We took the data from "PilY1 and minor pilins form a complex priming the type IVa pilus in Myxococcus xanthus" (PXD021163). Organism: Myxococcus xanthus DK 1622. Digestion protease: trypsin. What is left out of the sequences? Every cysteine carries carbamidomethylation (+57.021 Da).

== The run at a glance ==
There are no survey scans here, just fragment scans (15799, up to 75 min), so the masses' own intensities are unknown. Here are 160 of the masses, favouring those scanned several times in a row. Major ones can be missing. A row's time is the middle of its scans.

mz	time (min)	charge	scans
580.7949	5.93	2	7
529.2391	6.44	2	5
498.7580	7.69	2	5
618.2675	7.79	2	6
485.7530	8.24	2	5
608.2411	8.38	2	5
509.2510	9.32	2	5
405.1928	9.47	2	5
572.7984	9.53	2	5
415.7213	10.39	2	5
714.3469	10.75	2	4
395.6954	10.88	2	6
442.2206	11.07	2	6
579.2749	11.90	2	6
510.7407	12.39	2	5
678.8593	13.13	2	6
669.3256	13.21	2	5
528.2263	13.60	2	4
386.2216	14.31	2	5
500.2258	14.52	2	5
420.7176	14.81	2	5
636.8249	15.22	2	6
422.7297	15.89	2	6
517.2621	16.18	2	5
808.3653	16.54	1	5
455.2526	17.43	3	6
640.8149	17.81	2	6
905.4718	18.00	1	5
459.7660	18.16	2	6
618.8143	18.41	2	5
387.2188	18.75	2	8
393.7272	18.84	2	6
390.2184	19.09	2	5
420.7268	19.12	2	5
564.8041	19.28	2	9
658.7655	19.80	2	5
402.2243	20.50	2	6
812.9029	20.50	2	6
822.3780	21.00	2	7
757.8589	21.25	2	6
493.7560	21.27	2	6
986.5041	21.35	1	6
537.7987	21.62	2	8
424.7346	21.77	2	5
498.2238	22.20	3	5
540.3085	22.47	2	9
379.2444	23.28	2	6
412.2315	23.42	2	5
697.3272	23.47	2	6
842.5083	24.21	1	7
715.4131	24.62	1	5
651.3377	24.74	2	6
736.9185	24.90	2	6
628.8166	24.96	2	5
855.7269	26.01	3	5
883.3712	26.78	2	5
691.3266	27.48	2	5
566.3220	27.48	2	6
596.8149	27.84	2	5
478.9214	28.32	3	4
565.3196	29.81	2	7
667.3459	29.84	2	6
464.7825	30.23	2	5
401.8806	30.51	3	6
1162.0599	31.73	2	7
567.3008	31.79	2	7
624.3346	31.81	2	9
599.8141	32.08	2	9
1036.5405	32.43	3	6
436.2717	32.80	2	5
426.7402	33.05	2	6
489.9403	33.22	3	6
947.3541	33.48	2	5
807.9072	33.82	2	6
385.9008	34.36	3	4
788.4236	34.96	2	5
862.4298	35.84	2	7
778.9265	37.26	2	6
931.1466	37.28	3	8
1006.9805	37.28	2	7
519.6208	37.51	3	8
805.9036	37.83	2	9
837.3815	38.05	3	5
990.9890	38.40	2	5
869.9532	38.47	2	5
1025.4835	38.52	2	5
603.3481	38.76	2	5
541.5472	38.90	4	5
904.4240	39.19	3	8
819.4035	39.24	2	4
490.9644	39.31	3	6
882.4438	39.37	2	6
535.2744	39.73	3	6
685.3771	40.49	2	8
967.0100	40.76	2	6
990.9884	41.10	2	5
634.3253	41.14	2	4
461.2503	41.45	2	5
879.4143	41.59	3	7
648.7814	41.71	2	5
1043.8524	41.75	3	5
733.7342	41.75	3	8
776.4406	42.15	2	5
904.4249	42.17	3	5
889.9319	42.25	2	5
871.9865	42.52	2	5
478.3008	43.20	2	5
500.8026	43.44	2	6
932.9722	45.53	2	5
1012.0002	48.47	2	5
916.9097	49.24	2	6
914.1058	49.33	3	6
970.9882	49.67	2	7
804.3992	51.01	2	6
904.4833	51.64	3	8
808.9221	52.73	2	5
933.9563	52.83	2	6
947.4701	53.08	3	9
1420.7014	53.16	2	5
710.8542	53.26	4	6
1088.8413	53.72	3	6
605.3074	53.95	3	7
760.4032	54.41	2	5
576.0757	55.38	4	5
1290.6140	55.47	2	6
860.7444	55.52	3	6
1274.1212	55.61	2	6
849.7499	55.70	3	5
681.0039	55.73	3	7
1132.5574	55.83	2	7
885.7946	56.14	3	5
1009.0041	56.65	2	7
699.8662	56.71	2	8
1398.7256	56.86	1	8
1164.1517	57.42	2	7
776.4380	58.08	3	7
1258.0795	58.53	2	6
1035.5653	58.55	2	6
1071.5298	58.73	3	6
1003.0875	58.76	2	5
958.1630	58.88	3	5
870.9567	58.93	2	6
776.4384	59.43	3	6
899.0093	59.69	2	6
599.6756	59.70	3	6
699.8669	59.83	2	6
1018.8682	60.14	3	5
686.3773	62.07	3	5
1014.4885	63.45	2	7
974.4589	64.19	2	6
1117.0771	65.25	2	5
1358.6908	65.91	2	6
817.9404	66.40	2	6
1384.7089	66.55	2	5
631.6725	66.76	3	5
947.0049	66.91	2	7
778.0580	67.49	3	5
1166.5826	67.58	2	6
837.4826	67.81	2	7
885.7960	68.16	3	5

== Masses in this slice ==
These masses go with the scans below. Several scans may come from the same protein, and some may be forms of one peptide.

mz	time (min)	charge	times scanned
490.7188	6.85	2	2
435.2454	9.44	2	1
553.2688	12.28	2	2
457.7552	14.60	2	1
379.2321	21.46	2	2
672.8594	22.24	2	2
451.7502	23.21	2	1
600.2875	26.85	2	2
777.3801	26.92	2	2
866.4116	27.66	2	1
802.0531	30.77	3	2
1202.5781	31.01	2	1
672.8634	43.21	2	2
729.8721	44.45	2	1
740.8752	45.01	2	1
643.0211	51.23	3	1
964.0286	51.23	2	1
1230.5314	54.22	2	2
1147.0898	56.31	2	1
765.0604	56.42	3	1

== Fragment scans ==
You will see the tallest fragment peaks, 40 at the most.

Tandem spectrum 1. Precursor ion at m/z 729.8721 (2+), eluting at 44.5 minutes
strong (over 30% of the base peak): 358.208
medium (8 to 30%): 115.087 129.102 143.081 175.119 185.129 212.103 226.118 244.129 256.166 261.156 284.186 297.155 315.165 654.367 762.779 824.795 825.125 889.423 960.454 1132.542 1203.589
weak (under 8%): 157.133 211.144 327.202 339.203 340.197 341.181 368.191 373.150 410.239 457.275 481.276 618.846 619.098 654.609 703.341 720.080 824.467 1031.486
Ions assigned:
- y2 +NK, 261.156
- y3 +P, 358.208
- y4 +V, 457.275
- y6 +DM, 703.341
- y7 +W, 889.423
- y8 +A, 960.454
- y9 +A, 1031.486
- y10 +T, 1132.542
- y11 +A, 1203.589
- b2 +AA, 143.081
- b3 +I, 256.166
- b4 +A, 327.202
- y1-H2O, 129.102
- y2-NH3, 244.129
- y3-H2O, 340.197
- y3-NH3, 341.181
- b5-H2O, 410.239
- b6-H2O, 481.276
- a2, 115.087
- int. AI-CO, 157.133
- int. AI, 185.129
- int. PN, 212.103
- int. ATAA, 315.165
- int. AWD, 373.150
Potential peptides:
1. AAIATAAWDMVPNK 0.99
Protein: Alginate export domain-containing protein (MXAN_0219, Q1DFS2)

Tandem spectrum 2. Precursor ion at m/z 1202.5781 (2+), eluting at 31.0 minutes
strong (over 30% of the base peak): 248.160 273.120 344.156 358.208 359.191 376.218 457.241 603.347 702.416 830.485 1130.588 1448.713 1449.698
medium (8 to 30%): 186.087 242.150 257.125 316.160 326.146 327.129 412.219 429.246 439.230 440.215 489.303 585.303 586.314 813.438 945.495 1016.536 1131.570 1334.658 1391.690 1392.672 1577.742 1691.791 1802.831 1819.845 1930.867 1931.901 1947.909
Ions assigned:
- y2 +TK, 248.160
- y3 +Q, 376.218
- y4 +I, 489.303
- y5 +N, 603.347
- y6 +V, 702.416
- y7 +Q, 830.485
- y8 +D, 945.495
- y9 +A, 1016.536
- y10 +N, 1130.588
- y12 +GF, 1334.658
- y13 +G, 1391.690
- y14 +G, 1448.713
- y15 +E, 1577.742
- y16 +N, 1691.791
- y17 +Q, 1819.845
- y18 +Q, 1947.909
- b3 +SAN, 273.120
- b4 +A, 344.156
- b5 +L, 457.241
- b6 +Q, 585.303
- y3-H2O, 358.208
- y3-NH3, 359.191
- y5-NH3, 586.314
- y7-NH3, 813.438
- y17-NH3, 1802.831
- y18-NH3, 1930.867
- b4-H2O, 326.146
- b4-NH3, 327.129
- b5-H2O, 439.230
- b5-NH3, 440.215
- a4, 316.160
- a5, 429.246
- int. AN, 186.087
- int. LQ, 242.150
- int. QQ, 257.125
Potential peptides:
1. SANALQQNEGGGFNADQVNIQTK 0.99
Protein: Alginate export domain-containing protein (MXAN_0219, Q1DFS2)

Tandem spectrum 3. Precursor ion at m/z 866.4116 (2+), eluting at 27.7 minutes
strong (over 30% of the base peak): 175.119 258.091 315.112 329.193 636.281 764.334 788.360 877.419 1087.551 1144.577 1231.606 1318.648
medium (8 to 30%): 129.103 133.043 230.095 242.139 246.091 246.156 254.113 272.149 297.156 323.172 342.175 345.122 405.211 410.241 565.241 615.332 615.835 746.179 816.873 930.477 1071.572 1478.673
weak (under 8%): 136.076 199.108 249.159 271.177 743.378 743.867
Ions assigned:
- y1 +R, 175.119
- y3 +TE, 405.211
- y4 +C, 565.241
- y5 +A, 636.281
- y6 +Q, 764.334
- y7 +L, 877.419
- y9 +PI, 1087.551
- y10 +G, 1144.577
- y11 +S, 1231.606
- y12 +S, 1318.648
- y13 +C, 1478.673
- y14^2 +P, 788.360
- y15^2 +G, 816.873
- a2, 129.103
- int. PC-CO, 230.095
- int. PC, 258.091
- int. GPC, 315.112
- int. PCS, 345.122
- imm C(cam), 133.043
Potential peptides:
1. VGPCSSGPILQACTER 0.99
Protein: Lipoprotein (MXAN_5632, Q1D0Q2)

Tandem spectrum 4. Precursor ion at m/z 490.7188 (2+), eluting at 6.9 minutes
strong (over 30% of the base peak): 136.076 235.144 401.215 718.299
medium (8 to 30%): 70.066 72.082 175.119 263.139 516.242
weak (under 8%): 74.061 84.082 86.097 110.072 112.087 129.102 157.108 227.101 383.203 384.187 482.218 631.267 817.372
Ions assigned:
- y1 +R, 175.119
- y3 +PE, 401.215
- y4 +D, 516.242
- y5 +D, 631.267
- y6 +S, 718.299
- y7 +V, 817.372
- b2 +YV, 263.139
- y1-H2O, 157.108
- y3-H2O, 383.203
- y3-NH3, 384.187
- a2, 235.144
- int. PE, 227.101
- imm P, 70.066
- imm V, 72.082
- imm R-NH3, 112.087
- imm Y, 136.076
Potential peptides:
1. YVSDDPER 0.99
Protein: Alginate export domain-containing protein (MXAN_0219, Q1DFS2)

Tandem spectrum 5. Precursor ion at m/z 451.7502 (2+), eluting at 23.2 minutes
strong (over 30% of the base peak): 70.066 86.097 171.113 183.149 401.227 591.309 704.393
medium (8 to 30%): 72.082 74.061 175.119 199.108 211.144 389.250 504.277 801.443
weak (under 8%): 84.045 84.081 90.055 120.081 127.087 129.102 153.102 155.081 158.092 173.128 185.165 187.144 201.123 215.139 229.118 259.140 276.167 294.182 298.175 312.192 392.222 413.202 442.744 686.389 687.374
Ions assigned:
- y1 +R, 175.119
- y2 +T, 276.167
- y3 +I, 389.250
- y4 +D, 504.277
- y5 +S, 591.309
- y6 +L, 704.393
- y7 +P, 801.443
- y7^2, 401.227
- b2 +TP, 199.108
- b3 +L, 312.192
- y1-NH3, 158.092
- y2-NH3, 259.140
- y6-H2O, 686.389
- y7-H2O^2, 392.222
- b3-H2O, 294.182
- a1, 74.061
- a2, 171.113
- parent-H2O^2, 442.744
- int. LS-CO, 173.128
- int. PL-CO, 183.149
- int. IT-CO, 187.144
- int. LS, 201.123
- int. PL, 211.144
- int. IT, 215.139
- int. DI, 229.118
- int. PLS, 298.175
- int. PLSD, 413.202
- imm P, 70.066
- imm L/I, 86.097
Potential peptides:
1. TPLSDITR 0.99
Protein: Alginate export domain-containing protein (MXAN_0219, Q1DFS2)

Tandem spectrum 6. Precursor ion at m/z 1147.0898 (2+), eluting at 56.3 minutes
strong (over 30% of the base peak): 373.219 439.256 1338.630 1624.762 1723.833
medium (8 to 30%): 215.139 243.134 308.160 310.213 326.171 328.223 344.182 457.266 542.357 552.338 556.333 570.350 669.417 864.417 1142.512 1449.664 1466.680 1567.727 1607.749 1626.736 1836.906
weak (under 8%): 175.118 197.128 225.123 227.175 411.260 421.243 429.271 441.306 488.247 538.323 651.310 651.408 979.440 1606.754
Ions assigned:
- y1 +R, 175.118
- y3 +PT, 373.219
- y4 +D, 488.247
- y5 +Y, 651.310
- y7 +NV, 864.417
- y8 +D, 979.440
- y9 +Y, 1142.512
- y11 +PV, 1338.630
- y12 +Q, 1466.680
- y13 +T, 1567.727
- y14 +G, 1624.762
- y15 +V, 1723.833
- y16 +L, 1836.906
- b2 +EL, 243.134
- b3 +T, 344.182
- b4 +L, 457.266
- b5 +L, 570.350
- b6 +V, 669.417
- y12-NH3, 1449.664
- y14-H2O, 1606.754
- y14-NH3, 1607.749
- b2-H2O, 225.123
- b3-H2O, 326.171
- b4-H2O, 439.256
- b5-H2O, 552.338
- b6-H2O, 651.408
- a2, 215.139
- a4, 429.271
- a5, 542.357
- int. PV, 197.128
- int. LL, 227.175
- int. LTL-H2O, 310.213
- int. LTL, 328.223
- int. LTLL, 441.306
Potential peptides:
1. ELTLLVGTQPVYDNVYDPTR 0.99
Protein: Alginate export domain-containing protein (MXAN_0219, Q1DFS2)

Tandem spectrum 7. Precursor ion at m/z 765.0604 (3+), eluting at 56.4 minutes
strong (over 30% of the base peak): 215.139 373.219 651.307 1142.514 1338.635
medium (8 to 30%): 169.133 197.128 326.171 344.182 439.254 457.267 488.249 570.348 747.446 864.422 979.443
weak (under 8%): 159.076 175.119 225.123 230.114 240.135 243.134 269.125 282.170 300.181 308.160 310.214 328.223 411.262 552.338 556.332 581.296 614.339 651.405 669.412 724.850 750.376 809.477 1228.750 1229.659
Same neutral mass as scan 6, in a different charge state and at about the same time. The peaks in common include scan 6's y1, y3, y4, y5, y7, y8, y9 and y11.
Ions assigned:
- y1 +R, 175.119
- y3 +PT, 373.219
- y4 +D, 488.249
- y5 +Y, 651.307
- y6 +V, 750.376
- y7 +N, 864.422
- y8 +D, 979.443
- y9 +Y, 1142.514
- y11 +PV, 1338.635
- b2 +EL, 243.134
- b3 +T, 344.182
- b4 +L, 457.267
- b5 +L, 570.348
- b6 +V, 669.412
- y12-H2O^2, 724.850
- b2-H2O, 225.123
- b3-H2O, 326.171
- b4-H2O, 439.254
- b5-H2O, 552.338
- b6-H2O, 651.405
- b8-H2O, 809.477
- a2, 215.139
- int. GT, 159.076
- int. PV-CO, 169.133
- int. PV, 197.128
- int. TQ, 230.114
- int. LTL-H2O, 310.214
- int. LTL, 328.223
Potential peptides:
1. ELTLLVGTQPVYDNVYDPTR 0.99
Protein: Alginate export domain-containing protein (MXAN_0219, Q1DFS2)

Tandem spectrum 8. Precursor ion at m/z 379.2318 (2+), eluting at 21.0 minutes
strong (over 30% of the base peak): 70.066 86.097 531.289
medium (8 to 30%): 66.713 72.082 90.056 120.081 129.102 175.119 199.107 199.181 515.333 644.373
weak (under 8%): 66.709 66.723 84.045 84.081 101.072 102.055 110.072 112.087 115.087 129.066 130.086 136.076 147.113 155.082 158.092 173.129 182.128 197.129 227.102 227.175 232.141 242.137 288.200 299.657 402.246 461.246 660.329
Ions assigned:
- y1 +R, 175.119
- y2 +I, 288.200
- y5 +GGE, 531.289
- y6 +L, 644.373
- b2 +LL, 227.175
- y1-NH3, 158.092
- a2, 199.181
- imm E-H2O, 84.045
- imm L/I, 86.097
- imm E, 102.055
- imm R-NH3, 112.087
Potential peptides:
1. LLGGEIR 0.30
2. LLEGIGR 0.30

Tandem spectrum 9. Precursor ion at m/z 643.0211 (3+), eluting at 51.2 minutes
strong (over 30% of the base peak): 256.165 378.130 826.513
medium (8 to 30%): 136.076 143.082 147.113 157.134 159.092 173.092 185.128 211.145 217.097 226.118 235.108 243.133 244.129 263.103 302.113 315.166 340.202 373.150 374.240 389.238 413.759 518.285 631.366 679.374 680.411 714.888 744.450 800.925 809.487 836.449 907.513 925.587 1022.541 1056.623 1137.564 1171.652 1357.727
Compared with scan 1, the neutral mass is about 468.31 Da heavier. Shared peaks include that scan's b2 and b3. Shifted by that mass: that scan's y3 to 826.513 (y7 here), y4 to 925.587 (y8 here), y6 to 1171.652 (y10 here), y7 to 1357.727 (y11 here).
Ions assigned:
- y1 +K, 147.113
- y3 +NL, 374.240
- y7, 826.513
- y7^2, 413.759
- y8 +V, 925.587
- y9 +M, 1056.623
- y10 +D, 1171.652
- y11 +W, 1357.727
- y11^2, 679.374
- y12^2 +A, 714.888
- y14^2 +TA, 800.925
- y15^2 +A, 836.449
- b2 +AA, 143.082
- b3 +I, 256.165
- y7-NH3, 809.487
- int. AI-CO, 157.134
- int. AT, 173.092
- int. AI, 185.128
- int. ATA-H2O, 226.118
- int. ATA, 244.129
- int. WD, 302.113
- int. ATAA, 315.166
- int. AWD, 373.150
- int. PNKLNL, 680.411
- imm W, 159.092
Potential peptides:
1. AAIATAAWDMVPNKLNLK 0.99
Protein: Alginate export domain-containing protein (MXAN_0219, Q1DFS2)
Looks chimeric with: FDDYLLELEK, 2+, precursor 642.82. Ions: b2 263.103, b3 378.130, y3 389.238, y4 518.285, y5 631.366, y6 744.450, y7 907.513, y8 1022.541, y9 1137.564

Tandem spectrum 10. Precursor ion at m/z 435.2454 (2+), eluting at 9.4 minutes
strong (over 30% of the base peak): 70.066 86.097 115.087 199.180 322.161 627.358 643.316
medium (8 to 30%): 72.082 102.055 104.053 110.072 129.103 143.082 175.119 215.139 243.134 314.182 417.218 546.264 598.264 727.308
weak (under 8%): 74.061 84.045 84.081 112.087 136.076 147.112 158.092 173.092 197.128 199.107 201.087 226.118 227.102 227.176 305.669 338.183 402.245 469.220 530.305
Ions assigned:
- y1 +R, 175.119
- y3 +QV, 402.245
- y4 +Q, 530.305
- y5 +P, 627.358
- y5^2, 314.182
- b2 +LE, 243.134
- y1-NH3, 158.092
- y5-NH3^2, 305.669
- a2, 215.139
- int. EP-CO, 199.107
- int. PQ, 226.118
- int. EP, 227.102
- imm P, 70.066
- imm V, 72.082
- imm E-H2O, 84.045
- imm L/I, 86.097
- imm E, 102.055
- imm R-NH3, 112.087
Potential peptides:
1. LEPQQVR 0.95
Protein: MxaA protein (MXAN_5664, Q1D0M1)

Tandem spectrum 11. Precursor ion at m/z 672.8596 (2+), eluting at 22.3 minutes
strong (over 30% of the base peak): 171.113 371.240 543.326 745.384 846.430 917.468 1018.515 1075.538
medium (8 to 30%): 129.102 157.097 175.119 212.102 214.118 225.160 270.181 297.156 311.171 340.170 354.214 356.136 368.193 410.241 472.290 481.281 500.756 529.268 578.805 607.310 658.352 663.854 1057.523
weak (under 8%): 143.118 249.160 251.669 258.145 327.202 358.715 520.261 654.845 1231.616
Ions assigned:
- y1 +R, 175.119
- y3 +PV, 371.240
- y4 +T, 472.290
- y5 +A, 543.326
- y6 +D, 658.352
- y7 +S, 745.384
- y8 +T, 846.430
- y9 +A, 917.468
- y10 +T, 1018.515
- y11 +G, 1075.538
- y13 +GV, 1231.616
- b2 +LG, 171.113
- b3 +V, 270.181
- b4 +G, 327.202
- y3-NH3, 354.214
- y10-H2O^2, 500.756
- y11-H2O, 1057.523
- y11-H2O^2, 529.268
- y12-H2O^2, 578.805
- y13-H2O^2, 607.310
- b5-H2O, 410.241
- b6-H2O, 481.281
- a2, 143.118
- parent-H2O^2, 663.854
- int. GV-CO, 129.102
- int. GV, 157.097
- int. GVG, 214.118
- int. VGT, 258.145
Potential peptides:
1. LGVGTATSDATPVR 0.99
Protein: Alginate export domain-containing protein (MXAN_0219, Q1DFS2)

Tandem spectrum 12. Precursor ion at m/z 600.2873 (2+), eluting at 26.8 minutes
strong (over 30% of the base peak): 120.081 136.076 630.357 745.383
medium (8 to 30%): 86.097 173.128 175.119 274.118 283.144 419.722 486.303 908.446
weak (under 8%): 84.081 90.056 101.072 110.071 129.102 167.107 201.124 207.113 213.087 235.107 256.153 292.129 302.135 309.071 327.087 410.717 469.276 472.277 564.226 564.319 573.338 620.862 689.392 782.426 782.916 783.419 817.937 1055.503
Ions assigned:
- y1 +R, 175.119
- y4 +PTI, 486.303
- y5 +S, 573.338
- y6 +G, 630.357
- y7 +D, 745.383
- y8 +Y, 908.446
- b3 +GSF, 292.129
- y4-NH3, 469.276
- b3-H2O, 274.118
- int. SF-CO, 207.113
- int. SF, 235.107
- imm L/I, 86.097
- imm F, 120.081
- imm Y, 136.076
Potential peptides:
1. GSFYDGSPTIR 0.99
Protein: Alginate export domain-containing protein (MXAN_0219, Q1DFS2)

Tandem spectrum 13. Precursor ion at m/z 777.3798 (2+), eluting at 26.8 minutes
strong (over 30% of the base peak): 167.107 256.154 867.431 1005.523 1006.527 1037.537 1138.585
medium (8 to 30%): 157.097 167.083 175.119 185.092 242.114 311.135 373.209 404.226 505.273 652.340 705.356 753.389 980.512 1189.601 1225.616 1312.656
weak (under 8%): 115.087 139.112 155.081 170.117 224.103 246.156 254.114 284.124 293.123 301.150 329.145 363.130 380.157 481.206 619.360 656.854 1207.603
Ions assigned:
- y1 +R, 175.119
- y2 +A, 246.156
- y4 +GT, 404.226
- y5 +T, 505.273
- y6 +F, 652.340
- y7 +T, 753.389
- y8 +N, 867.431
- y9 +L, 980.512
- y10 +G, 1037.537
- y11 +T, 1138.585
- y12 +S, 1225.616
- y13 +S, 1312.656
- y14^2 +P, 705.356
- b3 +SGP, 242.114
- b4 +S, 329.145
- y12-H2O, 1207.603
- b3-H2O, 224.103
- b4-H2O, 311.135
- a4, 301.150
- int. GP, 155.081
- int. PS-CO, 157.097
- int. PS-H2O, 167.083
- int. PS, 185.092
Potential peptides:
1. SGPSSTGLNTFTGTAR 0.99
Protein: Alginate export domain-containing protein (MXAN_0219, Q1DFS2)

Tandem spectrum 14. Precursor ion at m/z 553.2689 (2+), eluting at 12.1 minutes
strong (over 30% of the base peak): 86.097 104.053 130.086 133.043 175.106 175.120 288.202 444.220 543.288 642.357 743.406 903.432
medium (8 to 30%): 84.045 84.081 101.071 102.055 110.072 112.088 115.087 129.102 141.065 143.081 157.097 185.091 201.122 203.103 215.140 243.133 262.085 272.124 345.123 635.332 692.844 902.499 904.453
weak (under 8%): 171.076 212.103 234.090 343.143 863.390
Ions assigned:
- y1 +R, 175.120
- y4 +PGD, 444.220
- y5 +V, 543.288
- y6 +V, 642.357
- y7 +T, 743.406
- y8 +C, 903.432
- b2 +TT, 203.103
- b2-H2O, 185.091
- b3-H2O, 345.123
- a2, 175.106
- int. TV, 201.122
- int. TC-CO, 234.090
- int. TC, 262.085
- imm R-NH3, 112.088
- imm C(cam), 133.043
Potential peptides:
1. TTCTVVPGDR 0.99
Protein: Lipoprotein (MXAN_5632, Q1D0Q2)

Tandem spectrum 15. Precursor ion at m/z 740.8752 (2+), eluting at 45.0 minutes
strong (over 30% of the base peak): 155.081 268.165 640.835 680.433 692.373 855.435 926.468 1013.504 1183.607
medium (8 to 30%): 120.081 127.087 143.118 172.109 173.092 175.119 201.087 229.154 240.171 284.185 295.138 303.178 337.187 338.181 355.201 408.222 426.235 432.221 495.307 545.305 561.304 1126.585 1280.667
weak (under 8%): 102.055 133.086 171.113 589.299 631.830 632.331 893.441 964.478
Ions assigned:
- y1 +R, 175.119
- y2 +Q, 303.178
- y3 +E, 432.221
- y4 +I, 545.305
- y5 +F, 692.373
- y6 +Y, 855.435
- y7 +A, 926.468
- y8 +S, 1013.504
- y9 +L, 1126.585
- y10 +G, 1183.607
- y11 +P, 1280.667
- y11^2, 640.835
- b2 +AE, 201.087
- y11-H2O^2, 631.830
- a2, 173.092
- int. PG-CO, 127.087
- int. GL-CO, 143.118
- int. PG, 155.081
- int. GL, 171.113
- int. PGL, 268.165
- int. PGLSA, 426.235
- int. PGLSAY, 589.299
- imm E, 102.055
- imm F, 120.081
- y11-H2O^2 13C, 632.331
Potential peptides:
1. AEPGLSAYFIEQR 0.99
Protein: Alginate export domain-containing protein (MXAN_0219, Q1DFS2)

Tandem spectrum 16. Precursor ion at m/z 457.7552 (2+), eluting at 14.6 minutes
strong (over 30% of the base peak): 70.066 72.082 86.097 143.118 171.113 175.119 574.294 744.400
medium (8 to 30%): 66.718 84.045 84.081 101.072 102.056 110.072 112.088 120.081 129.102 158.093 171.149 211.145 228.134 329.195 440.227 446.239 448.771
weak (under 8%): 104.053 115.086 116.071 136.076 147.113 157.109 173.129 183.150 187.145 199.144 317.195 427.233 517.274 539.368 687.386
Ions assigned:
- y1 +R, 175.119
- y3 +AA, 317.195
- y4 +E, 446.239
- y5 +A, 517.274
- y6 +G, 574.294
- y8 +GL, 744.400
- b2 +AV, 171.113
- b3 +G, 228.134
- y1-H2O, 157.109
- y1-NH3, 158.093
- a2, 143.118
- imm V, 72.082
- imm E-H2O, 84.045
- imm L/I, 86.097
- imm E, 102.056
- imm R-NH3, 112.088
Potential peptides:
1. AVGLGAEAAR 0.99
Protein: ABC transporter, permease protein (MXAN_5713, Q1D0H2)

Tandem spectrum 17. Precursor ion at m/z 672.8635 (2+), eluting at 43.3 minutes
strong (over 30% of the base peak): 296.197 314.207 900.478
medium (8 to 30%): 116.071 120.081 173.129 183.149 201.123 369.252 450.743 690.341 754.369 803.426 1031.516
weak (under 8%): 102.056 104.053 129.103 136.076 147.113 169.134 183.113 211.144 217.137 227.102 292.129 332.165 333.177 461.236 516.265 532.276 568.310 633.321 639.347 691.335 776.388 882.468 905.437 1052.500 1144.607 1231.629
Ions assigned:
- y1 +K, 147.113
- y3 +AD, 333.177
- y4 +Q, 461.236
- y5 +A, 532.276
- y6 +T, 633.321
- y7 +G, 690.341
- y8 +L, 803.426
- y9 +P, 900.478
- y9^2, 450.743
- y10 +M, 1031.516
- y10^2, 516.265
- y11 +L, 1144.607
- y12 +S, 1231.629
- b2 +LS, 201.123
- b3 +L, 314.207
- y1-H2O, 129.103
- y9-H2O, 882.468
- b2-H2O, 183.113
- b3-H2O, 296.197
- a2, 173.129
- int. PL-CO, 183.149
- int. PL, 211.144
- int. SLM, 332.165
- int. PLGTAQ, 568.310
- imm M, 104.053
Potential peptides:
1. LSLMPLGTAQADK 0.99
Protein: Alginate export domain-containing protein (MXAN_0219, Q1DFS2)
Looks chimeric with: SGFFETLENSGR, 2+, precursor 672.31. Ions: b3 292.129, y7 776.388, y8 905.437, y9 1052.500

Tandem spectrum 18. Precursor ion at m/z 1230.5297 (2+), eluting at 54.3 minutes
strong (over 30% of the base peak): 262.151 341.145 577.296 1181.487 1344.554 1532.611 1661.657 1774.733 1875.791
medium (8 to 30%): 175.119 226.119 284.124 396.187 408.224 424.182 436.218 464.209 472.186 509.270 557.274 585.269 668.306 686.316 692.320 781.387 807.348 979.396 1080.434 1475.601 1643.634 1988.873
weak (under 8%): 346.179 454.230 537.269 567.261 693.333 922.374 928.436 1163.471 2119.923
Ions assigned:
- y1 +R, 175.119
- y2 +S, 262.151
- y4 +SD, 464.209
- y5 +L, 577.296
- y6 +D, 692.320
- y7 +D, 807.348
- y8 +D, 922.374
- y9 +G, 979.396
- y10 +T, 1080.434
- y11 +T, 1181.487
- y12 +Y, 1344.554
- y13 +M, 1475.601
- y14 +G, 1532.611
- y15 +E, 1661.657
- y16 +L, 1774.733
- y17 +T, 1875.791
- y18 +L, 1988.873
- y19 +M, 2119.923
- b3 +GPA, 226.119
- b4 +D, 341.145
- b5 +M, 472.186
- b6 +L, 585.269
- b7 +T, 686.316
- b9 +LE, 928.436
- y11-H2O, 1163.471
- y15-H2O, 1643.634
- b6-H2O, 567.261
- b7-H2O, 668.306
- b8-H2O, 781.387
- a6, 557.274
- int. PAD, 284.124
- int. MLT, 346.179
Potential peptides:
1. GPADMLTLEGMYTTGDDDLSDSR 0.99
Protein: Alginate export domain-containing protein (MXAN_0219, Q1DFS2)

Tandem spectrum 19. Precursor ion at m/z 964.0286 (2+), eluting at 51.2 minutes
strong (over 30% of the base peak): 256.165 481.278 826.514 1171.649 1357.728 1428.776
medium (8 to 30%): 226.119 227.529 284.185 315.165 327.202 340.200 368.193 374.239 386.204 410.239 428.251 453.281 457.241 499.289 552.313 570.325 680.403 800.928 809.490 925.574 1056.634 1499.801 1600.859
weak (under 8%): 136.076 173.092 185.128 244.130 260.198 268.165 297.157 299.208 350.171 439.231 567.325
Same neutral mass as scan 9, at another charge and at about the same time. Shared peaks include that scan's b3, y3, y7, y8, y9, y10, y11 and y14^2.
Ions assigned:
- y2 +LK, 260.198
- y3 +N, 374.239
- y7, 826.514
- y8 +V, 925.574
- y9 +M, 1056.634
- y10 +D, 1171.649
- y11 +W, 1357.728
- y12 +A, 1428.776
- y13 +A, 1499.801
- y14 +T, 1600.859
- y14^2, 800.928
- b3 +AAI, 256.165
- b4 +A, 327.202
- b5 +T, 428.251
- b6 +A, 499.289
- b7 +A, 570.325
- y7-NH3, 809.490
- b5-H2O, 410.239
- b6-H2O, 481.278
- b7-H2O, 552.313
- a4, 299.208
- int. AT, 173.092
- int. AI, 185.128
- int. ATA-H2O, 226.119
- int. ATA, 244.130
- int. ATAA, 315.165
- int. PNK, 340.200
- int. PNKL, 453.281
- int. PNKLN, 567.325
Potential peptides:
1. AAIATAAWDMVPNKLNLK 0.99
Protein: Alginate export domain-containing protein (MXAN_0219, Q1DFS2)

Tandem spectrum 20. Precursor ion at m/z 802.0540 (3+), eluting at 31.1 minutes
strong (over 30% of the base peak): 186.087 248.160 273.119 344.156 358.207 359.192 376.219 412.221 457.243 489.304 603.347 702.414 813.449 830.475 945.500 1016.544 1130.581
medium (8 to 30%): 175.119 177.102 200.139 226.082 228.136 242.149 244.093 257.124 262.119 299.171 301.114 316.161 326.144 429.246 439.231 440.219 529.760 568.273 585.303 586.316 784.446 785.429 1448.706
The same neutral mass as scan 2, in a different charge state and at about the same time. Shared peaks include scan 2's y4, y5, y6, y7, y8, y9, y10 and y14.
Ions assigned:
- y2 +TK, 248.160
- y3 +Q, 376.219
- y4 +I, 489.304
- y5 +N, 603.347
- y6 +V, 702.414
- y7 +Q, 830.475
- y8 +D, 945.500
- y9 +A, 1016.544
- y10 +N, 1130.581
- y14, 1448.706
- b3 +SAN, 273.119
- b4 +A, 344.156
- b5 +L, 457.243
- b6 +Q, 585.303
- y3-H2O, 358.207
- y3-NH3, 359.192
- y5-NH3, 586.316
- y7-NH3, 813.449
- b4-H2O, 326.144
- b5-H2O, 439.231
- b5-NH3, 440.219
- b6-NH3, 568.273
- a4, 316.161
- a5, 429.246
- int. AN, 186.087
- int. QV-CO, 200.139
- int. NE-H2O, 226.082
- int. QV, 228.136
- int. LQ, 242.149
- int. NE, 244.093
- int. QQ, 257.124
- int. FN, 262.119
- int. NAL, 299.171
- int. NEG, 301.114
Potential peptides:
1. SANALQQNEGGGFNADQVNIQTK 0.99
Protein: Alginate export domain-containing protein (MXAN_0219, Q1DFS2)

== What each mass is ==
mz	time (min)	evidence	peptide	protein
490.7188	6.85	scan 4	YVSDDPER	Alginate export domain-containing protein (Q1DFS2)
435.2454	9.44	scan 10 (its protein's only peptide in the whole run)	LEPQQVR	MxaA protein (Q1D0M1) (rests on one peptide)
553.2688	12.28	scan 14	TTCTVVPGDR	Lipoprotein (Q1D0Q2)
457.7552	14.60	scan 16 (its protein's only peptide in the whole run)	AVGLGAEAAR	ABC transporter, permease protein (Q1D0H2) (rests on one peptide)
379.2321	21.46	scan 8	LLGGEIR (only a guess)	-
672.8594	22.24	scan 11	LGVGTATSDATPVR	Alginate export domain-containing protein (Q1DFS2)
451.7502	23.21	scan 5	TPLSDITR	Alginate export domain-containing protein (Q1DFS2)
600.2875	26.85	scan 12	GSFYDGSPTIR	Alginate export domain-containing protein (Q1DFS2)
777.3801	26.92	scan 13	SGPSSTGLNTFTGTAR	Alginate export domain-containing protein (Q1DFS2)
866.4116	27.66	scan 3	VGPCSSGPILQACTER	Lipoprotein (Q1D0Q2)
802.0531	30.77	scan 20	SANALQQNEGGGFNADQVNIQTK	Alginate export domain-containing protein (Q1DFS2)
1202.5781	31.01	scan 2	SANALQQNEGGGFNADQVNIQTK	Alginate export domain-containing protein (Q1DFS2)
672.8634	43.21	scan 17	LSLMPLGTAQADK	Alginate export domain-containing protein (Q1DFS2)
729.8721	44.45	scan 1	AAIATAAWDMVPNK	Alginate export domain-containing protein (Q1DFS2)
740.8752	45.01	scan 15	AEPGLSAYFIEQR	Alginate export domain-containing protein (Q1DFS2)
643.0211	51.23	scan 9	AAIATAAWDMVPNKLNLK	Alginate export domain-containing protein (Q1DFS2)
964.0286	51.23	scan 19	AAIATAAWDMVPNKLNLK	Alginate export domain-containing protein (Q1DFS2)
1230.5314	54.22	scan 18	GPADMLTLEGMYTTGDDDLSDSR	Alginate export domain-containing protein (Q1DFS2)
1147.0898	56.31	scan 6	ELTLLVGTQPVYDNVYDPTR	Alginate export domain-containing protein (Q1DFS2)
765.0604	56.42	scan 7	ELTLLVGTQPVYDNVYDPTR	Alginate export domain-containing protein (Q1DFS2)

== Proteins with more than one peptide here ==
- Scans 1, 2, 4, 5, 6, 7, 9, 11, 12, 13, 15, 17, 18, 19 and 20: 12 peptides of Alginate export domain-containing protein (MXAN_0219, Q1DFS2). These scans cover residues 156-168, 199-221, 235-262, 289-301, 353-368, 409-416, 440-462, 513-544 and 583-593 of its 608 residues.
- Scans 3 and 14: 2 peptides of Lipoprotein (MXAN_5632, Q1D0Q2). These scans cover residues 43-68 of its 162 residues.